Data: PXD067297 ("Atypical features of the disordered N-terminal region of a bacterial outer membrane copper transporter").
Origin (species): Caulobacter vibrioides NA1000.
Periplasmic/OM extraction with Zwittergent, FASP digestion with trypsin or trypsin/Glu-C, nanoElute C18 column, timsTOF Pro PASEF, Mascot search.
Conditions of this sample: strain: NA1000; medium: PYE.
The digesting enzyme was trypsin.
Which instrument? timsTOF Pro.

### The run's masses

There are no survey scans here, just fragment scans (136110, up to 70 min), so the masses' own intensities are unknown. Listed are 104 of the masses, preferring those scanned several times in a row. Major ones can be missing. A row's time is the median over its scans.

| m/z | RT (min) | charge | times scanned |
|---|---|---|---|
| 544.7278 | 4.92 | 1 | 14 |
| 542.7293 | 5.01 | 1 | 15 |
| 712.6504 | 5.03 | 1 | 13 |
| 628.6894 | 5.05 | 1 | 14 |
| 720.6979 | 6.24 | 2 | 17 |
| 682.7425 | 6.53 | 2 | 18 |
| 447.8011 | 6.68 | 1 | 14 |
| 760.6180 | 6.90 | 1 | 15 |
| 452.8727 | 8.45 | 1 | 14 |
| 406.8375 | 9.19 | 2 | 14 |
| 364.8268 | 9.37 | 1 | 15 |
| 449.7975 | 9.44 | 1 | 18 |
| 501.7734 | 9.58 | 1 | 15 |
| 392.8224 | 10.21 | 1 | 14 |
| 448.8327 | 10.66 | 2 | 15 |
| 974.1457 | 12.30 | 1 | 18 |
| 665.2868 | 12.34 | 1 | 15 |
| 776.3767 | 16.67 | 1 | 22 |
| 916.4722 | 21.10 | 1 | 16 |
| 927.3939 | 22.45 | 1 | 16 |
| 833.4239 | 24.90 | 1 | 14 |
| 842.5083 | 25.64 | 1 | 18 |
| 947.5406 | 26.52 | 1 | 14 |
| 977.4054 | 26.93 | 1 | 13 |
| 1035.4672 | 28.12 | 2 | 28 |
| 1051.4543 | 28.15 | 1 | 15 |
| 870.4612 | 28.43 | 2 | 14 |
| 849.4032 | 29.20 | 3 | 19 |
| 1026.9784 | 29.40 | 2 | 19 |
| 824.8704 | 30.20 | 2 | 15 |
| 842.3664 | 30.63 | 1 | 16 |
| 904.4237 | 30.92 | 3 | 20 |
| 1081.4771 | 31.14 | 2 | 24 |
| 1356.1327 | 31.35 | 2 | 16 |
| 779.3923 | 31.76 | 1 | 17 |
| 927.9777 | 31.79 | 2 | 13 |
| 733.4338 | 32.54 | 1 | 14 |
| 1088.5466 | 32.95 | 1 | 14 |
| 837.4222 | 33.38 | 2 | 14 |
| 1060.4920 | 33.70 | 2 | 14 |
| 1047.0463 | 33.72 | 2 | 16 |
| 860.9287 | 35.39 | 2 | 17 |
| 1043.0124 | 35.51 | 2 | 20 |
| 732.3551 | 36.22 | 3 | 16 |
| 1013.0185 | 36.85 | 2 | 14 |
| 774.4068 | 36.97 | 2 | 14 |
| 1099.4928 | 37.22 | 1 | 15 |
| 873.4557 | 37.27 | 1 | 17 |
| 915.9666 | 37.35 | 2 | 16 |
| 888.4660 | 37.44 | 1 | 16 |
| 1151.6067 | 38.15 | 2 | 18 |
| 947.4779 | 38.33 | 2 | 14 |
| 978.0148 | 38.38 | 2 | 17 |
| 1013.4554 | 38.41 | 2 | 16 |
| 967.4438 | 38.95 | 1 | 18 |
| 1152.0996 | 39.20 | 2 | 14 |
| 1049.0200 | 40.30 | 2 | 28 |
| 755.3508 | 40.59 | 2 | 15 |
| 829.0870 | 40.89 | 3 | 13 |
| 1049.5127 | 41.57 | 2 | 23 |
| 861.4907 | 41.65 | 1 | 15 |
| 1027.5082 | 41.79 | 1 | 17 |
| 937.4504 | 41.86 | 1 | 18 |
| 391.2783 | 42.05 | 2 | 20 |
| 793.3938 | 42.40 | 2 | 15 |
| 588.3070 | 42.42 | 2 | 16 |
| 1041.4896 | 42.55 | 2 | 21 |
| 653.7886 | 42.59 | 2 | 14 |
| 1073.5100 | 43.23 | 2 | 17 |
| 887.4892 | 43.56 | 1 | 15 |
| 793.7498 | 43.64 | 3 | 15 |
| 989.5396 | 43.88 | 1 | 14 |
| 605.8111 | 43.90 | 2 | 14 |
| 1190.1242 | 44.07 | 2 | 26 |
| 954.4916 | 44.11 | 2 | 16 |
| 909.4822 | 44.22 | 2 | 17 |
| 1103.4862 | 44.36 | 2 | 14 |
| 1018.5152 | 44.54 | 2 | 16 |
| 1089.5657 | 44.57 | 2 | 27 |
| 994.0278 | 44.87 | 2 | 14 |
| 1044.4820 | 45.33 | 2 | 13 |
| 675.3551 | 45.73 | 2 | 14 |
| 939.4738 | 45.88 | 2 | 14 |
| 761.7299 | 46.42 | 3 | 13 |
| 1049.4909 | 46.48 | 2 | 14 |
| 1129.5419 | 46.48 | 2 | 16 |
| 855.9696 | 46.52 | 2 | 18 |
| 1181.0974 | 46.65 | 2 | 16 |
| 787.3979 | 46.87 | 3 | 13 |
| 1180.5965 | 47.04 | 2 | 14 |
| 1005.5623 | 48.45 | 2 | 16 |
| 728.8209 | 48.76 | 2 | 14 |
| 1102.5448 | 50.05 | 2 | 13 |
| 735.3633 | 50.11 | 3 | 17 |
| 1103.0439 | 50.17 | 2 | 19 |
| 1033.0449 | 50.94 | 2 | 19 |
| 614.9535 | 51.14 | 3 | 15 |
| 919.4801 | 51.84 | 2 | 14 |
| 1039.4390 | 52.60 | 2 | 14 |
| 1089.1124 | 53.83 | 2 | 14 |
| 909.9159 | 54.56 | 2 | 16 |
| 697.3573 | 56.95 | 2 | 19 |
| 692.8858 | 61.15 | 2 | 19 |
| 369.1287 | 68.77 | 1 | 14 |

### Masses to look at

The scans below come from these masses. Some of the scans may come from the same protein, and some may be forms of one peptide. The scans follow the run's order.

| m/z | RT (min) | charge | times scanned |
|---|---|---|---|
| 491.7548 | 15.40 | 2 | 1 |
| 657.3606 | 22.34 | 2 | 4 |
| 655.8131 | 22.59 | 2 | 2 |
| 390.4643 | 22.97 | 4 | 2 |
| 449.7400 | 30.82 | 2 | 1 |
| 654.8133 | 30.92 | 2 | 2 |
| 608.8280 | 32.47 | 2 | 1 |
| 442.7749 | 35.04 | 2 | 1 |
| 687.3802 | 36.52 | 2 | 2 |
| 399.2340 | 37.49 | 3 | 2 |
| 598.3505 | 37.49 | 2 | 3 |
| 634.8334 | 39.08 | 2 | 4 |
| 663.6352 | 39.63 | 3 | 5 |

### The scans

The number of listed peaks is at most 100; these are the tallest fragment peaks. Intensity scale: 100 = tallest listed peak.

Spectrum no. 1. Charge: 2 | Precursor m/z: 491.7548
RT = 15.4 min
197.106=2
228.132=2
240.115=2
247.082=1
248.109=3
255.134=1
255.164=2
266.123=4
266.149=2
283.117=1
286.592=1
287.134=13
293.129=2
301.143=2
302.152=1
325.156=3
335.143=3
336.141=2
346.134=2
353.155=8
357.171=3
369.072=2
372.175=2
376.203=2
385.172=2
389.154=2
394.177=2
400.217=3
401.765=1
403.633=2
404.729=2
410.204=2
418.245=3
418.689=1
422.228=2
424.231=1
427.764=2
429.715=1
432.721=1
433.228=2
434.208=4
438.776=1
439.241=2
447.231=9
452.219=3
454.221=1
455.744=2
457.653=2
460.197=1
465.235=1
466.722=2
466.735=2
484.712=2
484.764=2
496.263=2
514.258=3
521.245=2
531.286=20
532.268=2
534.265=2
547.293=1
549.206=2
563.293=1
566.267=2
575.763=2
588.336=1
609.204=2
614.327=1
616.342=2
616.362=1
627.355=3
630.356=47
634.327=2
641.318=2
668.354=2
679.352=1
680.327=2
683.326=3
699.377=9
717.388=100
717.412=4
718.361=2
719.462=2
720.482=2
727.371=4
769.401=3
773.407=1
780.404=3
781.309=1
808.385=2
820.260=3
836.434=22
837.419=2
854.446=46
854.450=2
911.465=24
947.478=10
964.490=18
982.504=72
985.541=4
Fragment annotation: y4 at 531.286 | y4(2+) at 266.149 | y5 +V at 630.356 | y6 +S at 717.388 | y7 +H at 854.446 | y8 +G at 911.465 | b3 +AGH at 266.123 | b4 +S at 353.155 | b5 +V at 452.219 | b6 +N at 566.267 | b7 +L at 679.352 | b8 +E at 808.385 | y2-17 at 287.134 | y3-17 at 400.217 | y4-17 at 514.258 | y6-18 at 699.377 | y7-18 at 836.434 | y7-17 at 837.419 | y8-18(2+) at 447.231 | b4-18 at 335.143 | b5-18 at 434.208 | a5 at 424.231 | precursor at 982.504 | internal-NL at 228.132
Leading candidate: AGHSVNLER (very strong, 99%)
Protein: Riboflavin synthase (CCNA_00930, A0A0H3C6P4)

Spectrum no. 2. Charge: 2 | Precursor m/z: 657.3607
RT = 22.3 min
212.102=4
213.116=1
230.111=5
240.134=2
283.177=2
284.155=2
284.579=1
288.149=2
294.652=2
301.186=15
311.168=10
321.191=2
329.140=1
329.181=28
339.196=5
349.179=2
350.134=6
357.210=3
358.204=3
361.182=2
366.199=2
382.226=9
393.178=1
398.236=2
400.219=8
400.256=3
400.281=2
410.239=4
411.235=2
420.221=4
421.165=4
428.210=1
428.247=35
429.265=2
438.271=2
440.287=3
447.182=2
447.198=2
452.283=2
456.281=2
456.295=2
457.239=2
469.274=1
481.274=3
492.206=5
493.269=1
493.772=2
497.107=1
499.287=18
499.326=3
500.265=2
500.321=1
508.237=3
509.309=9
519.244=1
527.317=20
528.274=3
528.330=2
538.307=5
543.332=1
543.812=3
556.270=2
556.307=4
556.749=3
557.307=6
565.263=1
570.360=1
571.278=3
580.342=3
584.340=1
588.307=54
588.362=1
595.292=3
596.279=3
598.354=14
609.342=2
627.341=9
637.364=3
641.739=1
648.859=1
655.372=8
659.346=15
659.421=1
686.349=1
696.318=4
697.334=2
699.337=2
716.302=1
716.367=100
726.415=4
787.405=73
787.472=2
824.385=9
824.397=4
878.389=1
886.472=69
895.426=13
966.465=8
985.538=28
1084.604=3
Fragment annotation: y3 +SSR at 349.179 | y4 +A at 420.221 | y6 +PA at 588.307 | y7 +A at 659.346 | y8 +G at 716.367 | y9 +A at 787.405 | y10 +V at 886.472 | y11 +V at 985.538 | y11(2+) at 493.269 | y12 +V at 1084.604 | b3 +ASA at 230.111 | b4 +V at 329.181 | b5 +V at 428.247 | b6 +V at 527.317 | b7 +A at 598.354 | b8 +G at 655.372 | b9 +A at 726.415 | y6-17 at 571.278 | y8-17 at 699.337 | b3-18 at 212.102 | b4-18 at 311.168 | b5-18 at 410.239 | b6-18 at 509.309 | b7-18 at 580.342 | b8-18 at 637.364 | a4 at 301.186 | a5 at 400.256 | a7 at 570.360 | internal-APA at 240.134 | internal-SAVV at 357.210 | y11(2+) iso1 at 493.772
Leading candidate: ASAVVVAGAPAASSR (very strong, 99%)
Protein: Universal stress protein family (CCNA_01519, A0A0H3C898)

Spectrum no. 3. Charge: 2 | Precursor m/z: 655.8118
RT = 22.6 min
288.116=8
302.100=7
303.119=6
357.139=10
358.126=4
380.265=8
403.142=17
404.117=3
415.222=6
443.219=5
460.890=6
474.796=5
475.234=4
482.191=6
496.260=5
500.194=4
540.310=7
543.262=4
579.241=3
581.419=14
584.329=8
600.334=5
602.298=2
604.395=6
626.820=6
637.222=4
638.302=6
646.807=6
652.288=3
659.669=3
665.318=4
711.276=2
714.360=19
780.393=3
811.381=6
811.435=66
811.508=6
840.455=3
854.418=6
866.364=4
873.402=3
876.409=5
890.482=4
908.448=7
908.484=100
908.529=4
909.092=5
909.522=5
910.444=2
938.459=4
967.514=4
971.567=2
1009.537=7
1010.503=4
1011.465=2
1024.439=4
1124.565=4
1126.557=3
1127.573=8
Fragment annotation: y6 at 600.334 | y8 +PN at 811.435 | y9 +P at 908.484 | y10 +T at 1009.537 | y11 +D at 1124.565 | b3 +ADD at 302.100 | b4 +T at 403.142 | b5 +P at 500.194 | y9-18 at 890.482 | y10-18(2+) at 496.260 | b5-18 at 482.191 | b6-18 at 579.241 | precursor-18(2+) at 646.807
Leading candidate: ADDTPPNLGDAPK (strong, 90%)
Protein: Spermidine/putrescine import ATP-binding protein PotA (potA, A0A0H3CCT0)

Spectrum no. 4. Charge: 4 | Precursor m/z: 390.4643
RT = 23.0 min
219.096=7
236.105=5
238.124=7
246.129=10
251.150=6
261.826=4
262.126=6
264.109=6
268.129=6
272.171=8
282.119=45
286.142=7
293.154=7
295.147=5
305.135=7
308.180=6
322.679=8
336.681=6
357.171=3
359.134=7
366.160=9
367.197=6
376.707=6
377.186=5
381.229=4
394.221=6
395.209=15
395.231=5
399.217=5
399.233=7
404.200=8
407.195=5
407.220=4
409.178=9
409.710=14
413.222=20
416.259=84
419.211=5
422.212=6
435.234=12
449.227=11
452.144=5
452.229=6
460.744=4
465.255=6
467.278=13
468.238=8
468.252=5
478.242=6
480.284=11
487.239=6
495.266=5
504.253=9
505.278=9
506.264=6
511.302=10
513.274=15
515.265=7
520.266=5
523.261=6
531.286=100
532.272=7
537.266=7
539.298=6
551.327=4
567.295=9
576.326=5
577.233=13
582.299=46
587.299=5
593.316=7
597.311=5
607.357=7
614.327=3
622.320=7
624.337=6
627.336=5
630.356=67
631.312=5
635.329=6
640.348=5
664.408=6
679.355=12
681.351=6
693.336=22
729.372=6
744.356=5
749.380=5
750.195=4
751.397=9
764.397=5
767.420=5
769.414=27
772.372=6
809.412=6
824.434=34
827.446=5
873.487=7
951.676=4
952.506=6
Fragment annotation: y4 at 416.259 | y5 +D at 531.286 | y6 +V at 630.356 | y7 +H at 767.420 | y8 +G at 824.434 | y9 +Q at 952.506 | b4 at 395.209 | b6 +LV at 607.357 | b9(2+) +QGH at 465.255 | y4-17 at 399.233 | y5-18 at 513.274 | y9-17(2+) at 468.238 | b4-18 at 377.186 | b10-17(2+) at 506.264 | internal-SGH-18 at 264.109 | internal-SGH at 282.119 | internal-DGL at 286.142
Leading candidate: LSGHLVQGHVDGLAR (very strong, 99%)
Protein: Riboflavin synthase (CCNA_00930, A0A0H3C6P4)

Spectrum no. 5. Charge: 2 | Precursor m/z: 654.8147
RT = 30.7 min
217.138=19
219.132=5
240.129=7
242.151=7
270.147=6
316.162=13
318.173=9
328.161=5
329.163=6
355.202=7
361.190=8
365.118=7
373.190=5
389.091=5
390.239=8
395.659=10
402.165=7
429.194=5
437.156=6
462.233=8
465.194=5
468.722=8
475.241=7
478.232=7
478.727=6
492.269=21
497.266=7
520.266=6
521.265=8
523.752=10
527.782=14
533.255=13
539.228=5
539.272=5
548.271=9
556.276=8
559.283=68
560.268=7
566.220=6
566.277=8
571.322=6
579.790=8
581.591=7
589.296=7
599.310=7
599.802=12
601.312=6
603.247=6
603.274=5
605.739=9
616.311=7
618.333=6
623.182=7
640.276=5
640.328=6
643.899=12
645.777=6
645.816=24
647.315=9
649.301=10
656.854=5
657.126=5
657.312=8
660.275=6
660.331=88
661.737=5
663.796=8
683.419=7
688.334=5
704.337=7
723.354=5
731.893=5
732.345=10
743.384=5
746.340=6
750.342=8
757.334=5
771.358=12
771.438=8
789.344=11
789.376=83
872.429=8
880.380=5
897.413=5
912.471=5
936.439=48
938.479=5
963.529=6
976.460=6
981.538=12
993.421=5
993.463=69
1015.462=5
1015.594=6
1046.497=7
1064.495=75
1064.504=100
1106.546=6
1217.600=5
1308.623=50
Fragment annotation: y3 +EGR at 361.190 | y4 +T at 462.233 | y5 +P at 559.283 | y6 +T at 660.331 | y7 +E at 789.376 | y8 +F at 936.439 | y8(2+) at 468.722 | y9 +G at 993.463 | y10 +A at 1064.504 | y11(2+) +L at 589.296 | b4 at 373.190 | b5 +F at 520.266 | b6 +E at 649.301 | b7 +T at 750.342 | y7-18 at 771.358 | y10-18 at 1046.497 | y10-18(2+) at 523.752 | b7-18 at 732.345 | a2 at 217.138 | precursor-18(2+) at 645.816 | precursor at 1308.623 | internal-LAG at 242.151
Leading candidate: MLAGFETPTEGR (very strong, 99%)
Protein: Spermidine/putrescine import ATP-binding protein PotA (potA, A0A0H3CCT0)

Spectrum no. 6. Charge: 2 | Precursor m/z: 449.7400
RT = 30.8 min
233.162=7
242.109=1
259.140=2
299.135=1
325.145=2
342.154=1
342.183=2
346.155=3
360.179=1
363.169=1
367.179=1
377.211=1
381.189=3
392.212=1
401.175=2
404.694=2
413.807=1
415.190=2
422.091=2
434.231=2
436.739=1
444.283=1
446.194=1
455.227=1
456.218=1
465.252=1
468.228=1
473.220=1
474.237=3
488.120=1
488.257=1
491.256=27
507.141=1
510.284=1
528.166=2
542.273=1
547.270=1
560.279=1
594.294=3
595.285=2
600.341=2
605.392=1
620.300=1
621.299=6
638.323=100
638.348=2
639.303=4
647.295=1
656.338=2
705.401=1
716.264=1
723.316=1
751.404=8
Fragment annotation: y3 +TTR at 377.211 | y4 +G at 434.231 | y5 +G at 491.256 | y6 +F at 638.323 | y7 +I at 751.404 | b4 at 465.252 | y2-17 at 259.140 | y3-17 at 360.179 | y5-17 at 474.237 | y6-17 at 621.299 | a2 at 233.162
Leading candidate: FIFGGTTR (very strong, 99%)
Protein: Universal stress protein family (CCNA_01519, A0A0H3C898)

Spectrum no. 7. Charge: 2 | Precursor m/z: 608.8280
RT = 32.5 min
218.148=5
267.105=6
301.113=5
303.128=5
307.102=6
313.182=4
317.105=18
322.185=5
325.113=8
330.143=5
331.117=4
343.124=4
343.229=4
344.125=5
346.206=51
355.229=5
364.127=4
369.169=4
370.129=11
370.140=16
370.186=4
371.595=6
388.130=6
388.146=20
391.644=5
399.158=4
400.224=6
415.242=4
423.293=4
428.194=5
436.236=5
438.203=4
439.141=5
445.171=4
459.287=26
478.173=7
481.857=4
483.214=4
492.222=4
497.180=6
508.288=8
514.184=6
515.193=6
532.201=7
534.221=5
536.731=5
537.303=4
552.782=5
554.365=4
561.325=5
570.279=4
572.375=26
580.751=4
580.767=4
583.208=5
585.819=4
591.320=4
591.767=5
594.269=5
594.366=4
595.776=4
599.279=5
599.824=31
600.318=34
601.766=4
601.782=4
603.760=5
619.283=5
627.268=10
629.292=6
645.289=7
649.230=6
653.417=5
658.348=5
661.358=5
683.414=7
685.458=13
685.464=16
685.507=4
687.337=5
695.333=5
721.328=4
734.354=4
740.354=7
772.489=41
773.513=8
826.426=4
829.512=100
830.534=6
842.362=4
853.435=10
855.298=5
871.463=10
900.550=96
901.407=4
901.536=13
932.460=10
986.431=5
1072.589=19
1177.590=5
Fragment annotation: y2 +AK at 218.148 | y4 +GA at 346.206 | y5 +L at 459.287 | y6 +L at 572.375 | y7 +L at 685.458 | y7(2+) at 343.229 | y8 +S at 772.489 | y9 +G at 829.512 | y10 +A at 900.550 | y11(2+) +D at 508.288 | y12 +G at 1072.589 | b4 at 317.105 | b5 +A at 388.146 | b6 +G at 445.171 | b7 +S at 532.201 | b8 +L at 645.289 | b10 +LL at 871.463 | b5-18 at 370.140 | b7-18 at 514.184 | b8-18 at 627.268 | b9-18 at 740.354 | b10-18 at 853.435 | precursor-18(2+) at 599.824 | precursor-17(2+) at 600.318 | internal-GDAG at 301.113
Leading candidate: GSGDAGSLLLGAAK (very strong, 99%)
Protein: Universal stress protein family (CCNA_01519, A0A0H3C898)

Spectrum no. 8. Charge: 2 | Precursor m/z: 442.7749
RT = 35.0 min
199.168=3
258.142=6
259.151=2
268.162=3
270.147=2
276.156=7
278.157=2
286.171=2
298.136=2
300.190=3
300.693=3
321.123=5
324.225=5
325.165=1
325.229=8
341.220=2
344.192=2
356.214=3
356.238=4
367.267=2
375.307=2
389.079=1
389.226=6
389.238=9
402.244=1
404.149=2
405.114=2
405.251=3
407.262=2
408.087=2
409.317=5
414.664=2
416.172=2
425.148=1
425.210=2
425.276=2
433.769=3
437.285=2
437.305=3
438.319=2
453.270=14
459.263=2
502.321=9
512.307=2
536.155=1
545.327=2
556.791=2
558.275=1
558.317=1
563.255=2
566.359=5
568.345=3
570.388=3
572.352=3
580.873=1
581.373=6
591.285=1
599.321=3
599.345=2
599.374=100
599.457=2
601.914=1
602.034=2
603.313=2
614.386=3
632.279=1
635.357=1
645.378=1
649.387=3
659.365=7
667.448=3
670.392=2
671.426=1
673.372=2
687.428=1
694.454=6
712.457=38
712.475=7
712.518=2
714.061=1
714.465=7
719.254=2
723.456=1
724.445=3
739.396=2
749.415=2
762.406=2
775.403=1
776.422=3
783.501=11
Fragment annotation: y2 +EK at 276.156 | y3 +L at 389.238 | y4 +L at 502.321 | y5 +P at 599.374 | y5(2+) at 300.190 | y6 +L at 712.457 | y7 +A at 783.501 | y2-18 at 258.142 | b3-18 at 268.162 | precursor-18(2+) at 433.769 | internal-LPL at 324.225 | internal-LLE at 356.214 | internal-PLLE at 453.270
Leading candidate: TALPLLEK (very strong, 99%)
Protein: Universal stress protein family (CCNA_01519, A0A0H3C898)

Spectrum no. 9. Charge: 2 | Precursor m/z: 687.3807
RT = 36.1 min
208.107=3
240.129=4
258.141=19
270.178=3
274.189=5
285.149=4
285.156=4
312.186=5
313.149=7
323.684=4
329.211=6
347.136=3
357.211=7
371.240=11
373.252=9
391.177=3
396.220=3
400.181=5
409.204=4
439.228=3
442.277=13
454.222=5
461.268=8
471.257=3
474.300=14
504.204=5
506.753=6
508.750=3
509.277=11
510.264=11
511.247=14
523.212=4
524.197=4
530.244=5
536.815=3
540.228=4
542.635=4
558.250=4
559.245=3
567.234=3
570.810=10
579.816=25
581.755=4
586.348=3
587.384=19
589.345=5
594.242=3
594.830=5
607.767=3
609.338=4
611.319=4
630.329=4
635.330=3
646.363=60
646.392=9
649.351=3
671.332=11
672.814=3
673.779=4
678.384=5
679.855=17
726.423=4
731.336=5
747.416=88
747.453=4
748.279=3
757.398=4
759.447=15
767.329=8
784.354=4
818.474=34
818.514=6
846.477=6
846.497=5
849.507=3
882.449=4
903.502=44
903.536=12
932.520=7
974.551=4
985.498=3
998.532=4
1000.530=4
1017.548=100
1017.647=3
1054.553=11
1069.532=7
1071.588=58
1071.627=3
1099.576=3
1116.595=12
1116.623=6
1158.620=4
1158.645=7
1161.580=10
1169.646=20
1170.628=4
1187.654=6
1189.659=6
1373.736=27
Fragment annotation: y2 +VR at 274.189 | y3 +V at 373.252 | y4 +T at 474.300 | y5 +L at 587.384 | y6 +C[Carbamidomethyl] at 747.416 | y7 +V at 846.477 | y8 +G at 903.502 | y9 +N at 1017.548 | y9(2+) at 509.277 | y10 +V at 1116.623 | y11 +A at 1187.654 | b3 +SVA at 258.141 | b4 +V at 357.211 | b5 +N at 471.257 | y9-17 at 1000.530 | y10-17 at 1099.576 | y11-18 at 1169.646 | y11-17 at 1170.628 | b3-18 at 240.129 | b5-17 at 454.222 | b6-18 at 510.264 | b6-17 at 511.247 | b7-18 at 609.338 | b9-18 at 882.449 | precursor-18(2+) at 678.384 | internal-VAV at 270.178 | internal-AVN at 285.156
Leading candidate: SVAVNGVC[Carbamidomethyl]LTVVR (very strong, 99%)
Protein: Riboflavin synthase (CCNA_00930, A0A0H3C6P4)

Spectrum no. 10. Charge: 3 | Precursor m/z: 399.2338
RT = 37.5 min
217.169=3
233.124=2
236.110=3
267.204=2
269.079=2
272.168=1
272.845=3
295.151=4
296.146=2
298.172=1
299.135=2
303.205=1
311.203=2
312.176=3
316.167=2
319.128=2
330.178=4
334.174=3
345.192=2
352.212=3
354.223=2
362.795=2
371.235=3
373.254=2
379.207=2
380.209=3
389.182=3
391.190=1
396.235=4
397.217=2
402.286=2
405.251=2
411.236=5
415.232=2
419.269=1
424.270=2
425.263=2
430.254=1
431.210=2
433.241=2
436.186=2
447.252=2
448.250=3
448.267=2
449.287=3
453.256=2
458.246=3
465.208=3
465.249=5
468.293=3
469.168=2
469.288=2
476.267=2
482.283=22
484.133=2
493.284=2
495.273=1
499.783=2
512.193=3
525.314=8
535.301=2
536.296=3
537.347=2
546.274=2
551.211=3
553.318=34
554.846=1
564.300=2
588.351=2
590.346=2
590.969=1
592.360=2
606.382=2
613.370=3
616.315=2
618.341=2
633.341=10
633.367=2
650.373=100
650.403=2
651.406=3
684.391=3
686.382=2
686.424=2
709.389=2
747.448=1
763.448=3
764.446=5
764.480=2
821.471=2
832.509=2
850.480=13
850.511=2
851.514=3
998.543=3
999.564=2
Fragment annotation: y2 +HR at 312.176 | y3 +L at 425.263 | y4 +G at 482.283 | y5 +A at 553.318 | y6 +P at 650.373 | y7 +L at 763.448 | y8 +S at 850.480 | b4 at 433.241 | y2-17 at 295.151 | y4-17 at 465.249 | y5-17 at 536.296 | y6-17 at 633.341 | b4-18 at 415.232 | internal-VFS at 334.174 | internal-AGLH at 379.207
Leading candidate: VVFSLPAGLHR (very strong, 99%)
Protein: Riboflavin synthase (CCNA_00930, A0A0H3C6P4)

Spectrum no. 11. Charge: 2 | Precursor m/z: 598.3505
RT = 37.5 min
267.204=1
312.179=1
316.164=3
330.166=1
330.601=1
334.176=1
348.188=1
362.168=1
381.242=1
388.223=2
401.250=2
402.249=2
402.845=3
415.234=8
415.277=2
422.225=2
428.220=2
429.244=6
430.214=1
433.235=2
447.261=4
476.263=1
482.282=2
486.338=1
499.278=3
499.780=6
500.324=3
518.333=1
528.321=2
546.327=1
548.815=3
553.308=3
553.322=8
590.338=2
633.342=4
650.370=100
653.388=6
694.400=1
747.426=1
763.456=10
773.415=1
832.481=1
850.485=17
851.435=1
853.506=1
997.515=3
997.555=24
Same neutral mass as scan 10, at another charge and at about the same time. Recurring here: scan 10's y2, y4, y5, y6, y7 and y8.
Fragment annotation: y2 +HR at 312.179 | y4 +GL at 482.282 | y5 +A at 553.322 | y6 +P at 650.370 | y7 +L at 763.456 | y8 +S at 850.485 | y9 +F at 997.555 | y9(2+) at 499.278 | y10(2+) +V at 548.815 | b5 at 546.327 | y6-17 at 633.342 | y8-18 at 832.481 | b4-18 at 415.234 | b5-18 at 528.321 | a5 at 518.333 | internal-VFS-18 at 316.164 | internal-VFS at 334.176 | internal-VFSL at 447.261 | internal-PAGLH at 476.263
Leading candidate: VVFSLPAGLHR (very strong, 99%)
Protein: Riboflavin synthase (CCNA_00930, A0A0H3C6P4)

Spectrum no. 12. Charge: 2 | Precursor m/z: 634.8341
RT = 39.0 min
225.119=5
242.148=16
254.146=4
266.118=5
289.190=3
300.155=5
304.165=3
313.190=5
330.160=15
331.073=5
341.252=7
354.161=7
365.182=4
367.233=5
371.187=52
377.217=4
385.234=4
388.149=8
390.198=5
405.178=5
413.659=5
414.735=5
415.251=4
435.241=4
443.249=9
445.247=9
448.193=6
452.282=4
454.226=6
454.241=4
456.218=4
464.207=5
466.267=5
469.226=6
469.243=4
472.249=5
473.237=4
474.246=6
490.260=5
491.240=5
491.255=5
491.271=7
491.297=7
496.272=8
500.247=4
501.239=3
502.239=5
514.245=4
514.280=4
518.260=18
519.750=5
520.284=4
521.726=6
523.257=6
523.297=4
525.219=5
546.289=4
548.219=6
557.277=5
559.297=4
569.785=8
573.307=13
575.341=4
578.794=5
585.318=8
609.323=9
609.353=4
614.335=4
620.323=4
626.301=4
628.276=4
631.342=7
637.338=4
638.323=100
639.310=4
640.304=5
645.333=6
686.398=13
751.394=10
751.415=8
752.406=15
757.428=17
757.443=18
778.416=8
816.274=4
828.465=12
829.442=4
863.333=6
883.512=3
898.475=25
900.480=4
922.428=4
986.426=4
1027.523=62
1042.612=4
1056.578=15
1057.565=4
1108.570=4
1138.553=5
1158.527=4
Against scan 6, this peptide measures about 370.19 Da heavier. Shared peaks include that scan's y3, y5, y6 and y7.
Fragment annotation: y3 +TTR at 377.217 | y5 +GG at 491.255 | y6 +F at 638.323 | y7 +I at 751.415 | y8 +F at 898.475 | y9 +E at 1027.523 | b2 +LQ at 242.148 | b3 +E at 371.187 | b4 +F at 518.260 | b5 +I at 631.342 | b6 +F at 778.416 | y5-18 at 473.237 | y6-18 at 620.323 | y10-17 at 1138.553 | y10-17(2+) at 569.785 | b3-17 at 354.161 | b4-18 at 500.247 | b4-17 at 501.239 | internal-EFI at 390.198 | internal-QEF at 405.178
Leading candidate: LQEFIFGGTTR (very strong, 99%)
Protein: Universal stress protein family (CCNA_01519, A0A0H3C898)

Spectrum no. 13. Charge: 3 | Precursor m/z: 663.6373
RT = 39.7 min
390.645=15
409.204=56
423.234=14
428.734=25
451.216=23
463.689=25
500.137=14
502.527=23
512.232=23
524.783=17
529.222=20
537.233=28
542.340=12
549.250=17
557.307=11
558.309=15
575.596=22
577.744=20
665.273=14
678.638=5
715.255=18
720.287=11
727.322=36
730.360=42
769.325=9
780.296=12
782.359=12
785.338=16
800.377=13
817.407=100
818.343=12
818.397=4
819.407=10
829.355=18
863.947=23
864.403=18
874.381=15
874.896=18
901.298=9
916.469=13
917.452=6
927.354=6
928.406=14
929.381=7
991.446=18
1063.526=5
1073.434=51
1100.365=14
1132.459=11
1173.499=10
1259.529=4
Fragment annotation: y6 at 730.360 | y7 +S at 817.407 | y7(2+) at 409.204 | y8 +V at 916.469 | y9 +F at 1063.526 | b9(2+) at 463.689 | b10 +F at 1073.434 | b12 +VS at 1259.529 | y7-17 at 800.377 | b11-18(2+) at 577.744
Leading candidate: HDPGGEADFFVSPETLDR (weak, 60%)
Protein: Riboflavin synthase (CCNA_00930, A0A0H3C6P4), if the peptide is right

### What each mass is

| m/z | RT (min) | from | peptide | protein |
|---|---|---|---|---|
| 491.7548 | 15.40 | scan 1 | AGHSVNLER | Riboflavin synthase (A0A0H3C6P4) |
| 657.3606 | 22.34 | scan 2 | ASAVVVAGAPAASSR | Universal stress protein family (A0A0H3C898) |
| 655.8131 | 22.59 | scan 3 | ADDTPPNLGDAPK | potA |
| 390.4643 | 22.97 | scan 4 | LSGHLVQGHVDGLAR | Riboflavin synthase (A0A0H3C6P4) |
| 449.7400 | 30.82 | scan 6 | FIFGGTTR | Universal stress protein family (A0A0H3C898) |
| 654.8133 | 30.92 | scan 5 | MLAGFETPTEGR | potA |
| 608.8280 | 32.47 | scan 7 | GSGDAGSLLLGAAK | Universal stress protein family (A0A0H3C898) |
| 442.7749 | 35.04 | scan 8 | TALPLLEK | Universal stress protein family (A0A0H3C898) |
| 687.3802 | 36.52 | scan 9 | SVAVNGVC[Carbamidomethyl]LTVVR | Riboflavin synthase (A0A0H3C6P4) |
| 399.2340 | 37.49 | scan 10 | VVFSLPAGLHR | Riboflavin synthase (A0A0H3C6P4) |
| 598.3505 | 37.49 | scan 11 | VVFSLPAGLHR | Riboflavin synthase (A0A0H3C6P4) |
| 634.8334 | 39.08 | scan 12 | LQEFIFGGTTR | Universal stress protein family (A0A0H3C898) |
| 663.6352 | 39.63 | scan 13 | HDPGGEADFFVSPETLDR (uncertain) | Riboflavin synthase (A0A0H3C6P4), if the peptide is right |

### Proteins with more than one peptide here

- Scans 1, 4, 9, 10 and 11: 4 peptides of Riboflavin synthase (CCNA_00930, A0A0H3C6P4). These scans cover residues 39-51, 77-85, 93-107 and 120-130 of its 205 residues. Scan 13 may belong here too.
- Scans 2, 6, 7, 8 and 12: 5 peptides of Universal stress protein family (CCNA_01519, A0A0H3C898). These scans cover residues 169-191, 216-229 and 246-256 of its 270 residues.
- Scans 3 and 5: 2 peptides of Spermidine/putrescine import ATP-binding protein PotA (potA, A0A0H3CCT0). These scans cover residues 59-70 and 303-315 of its 381 residues.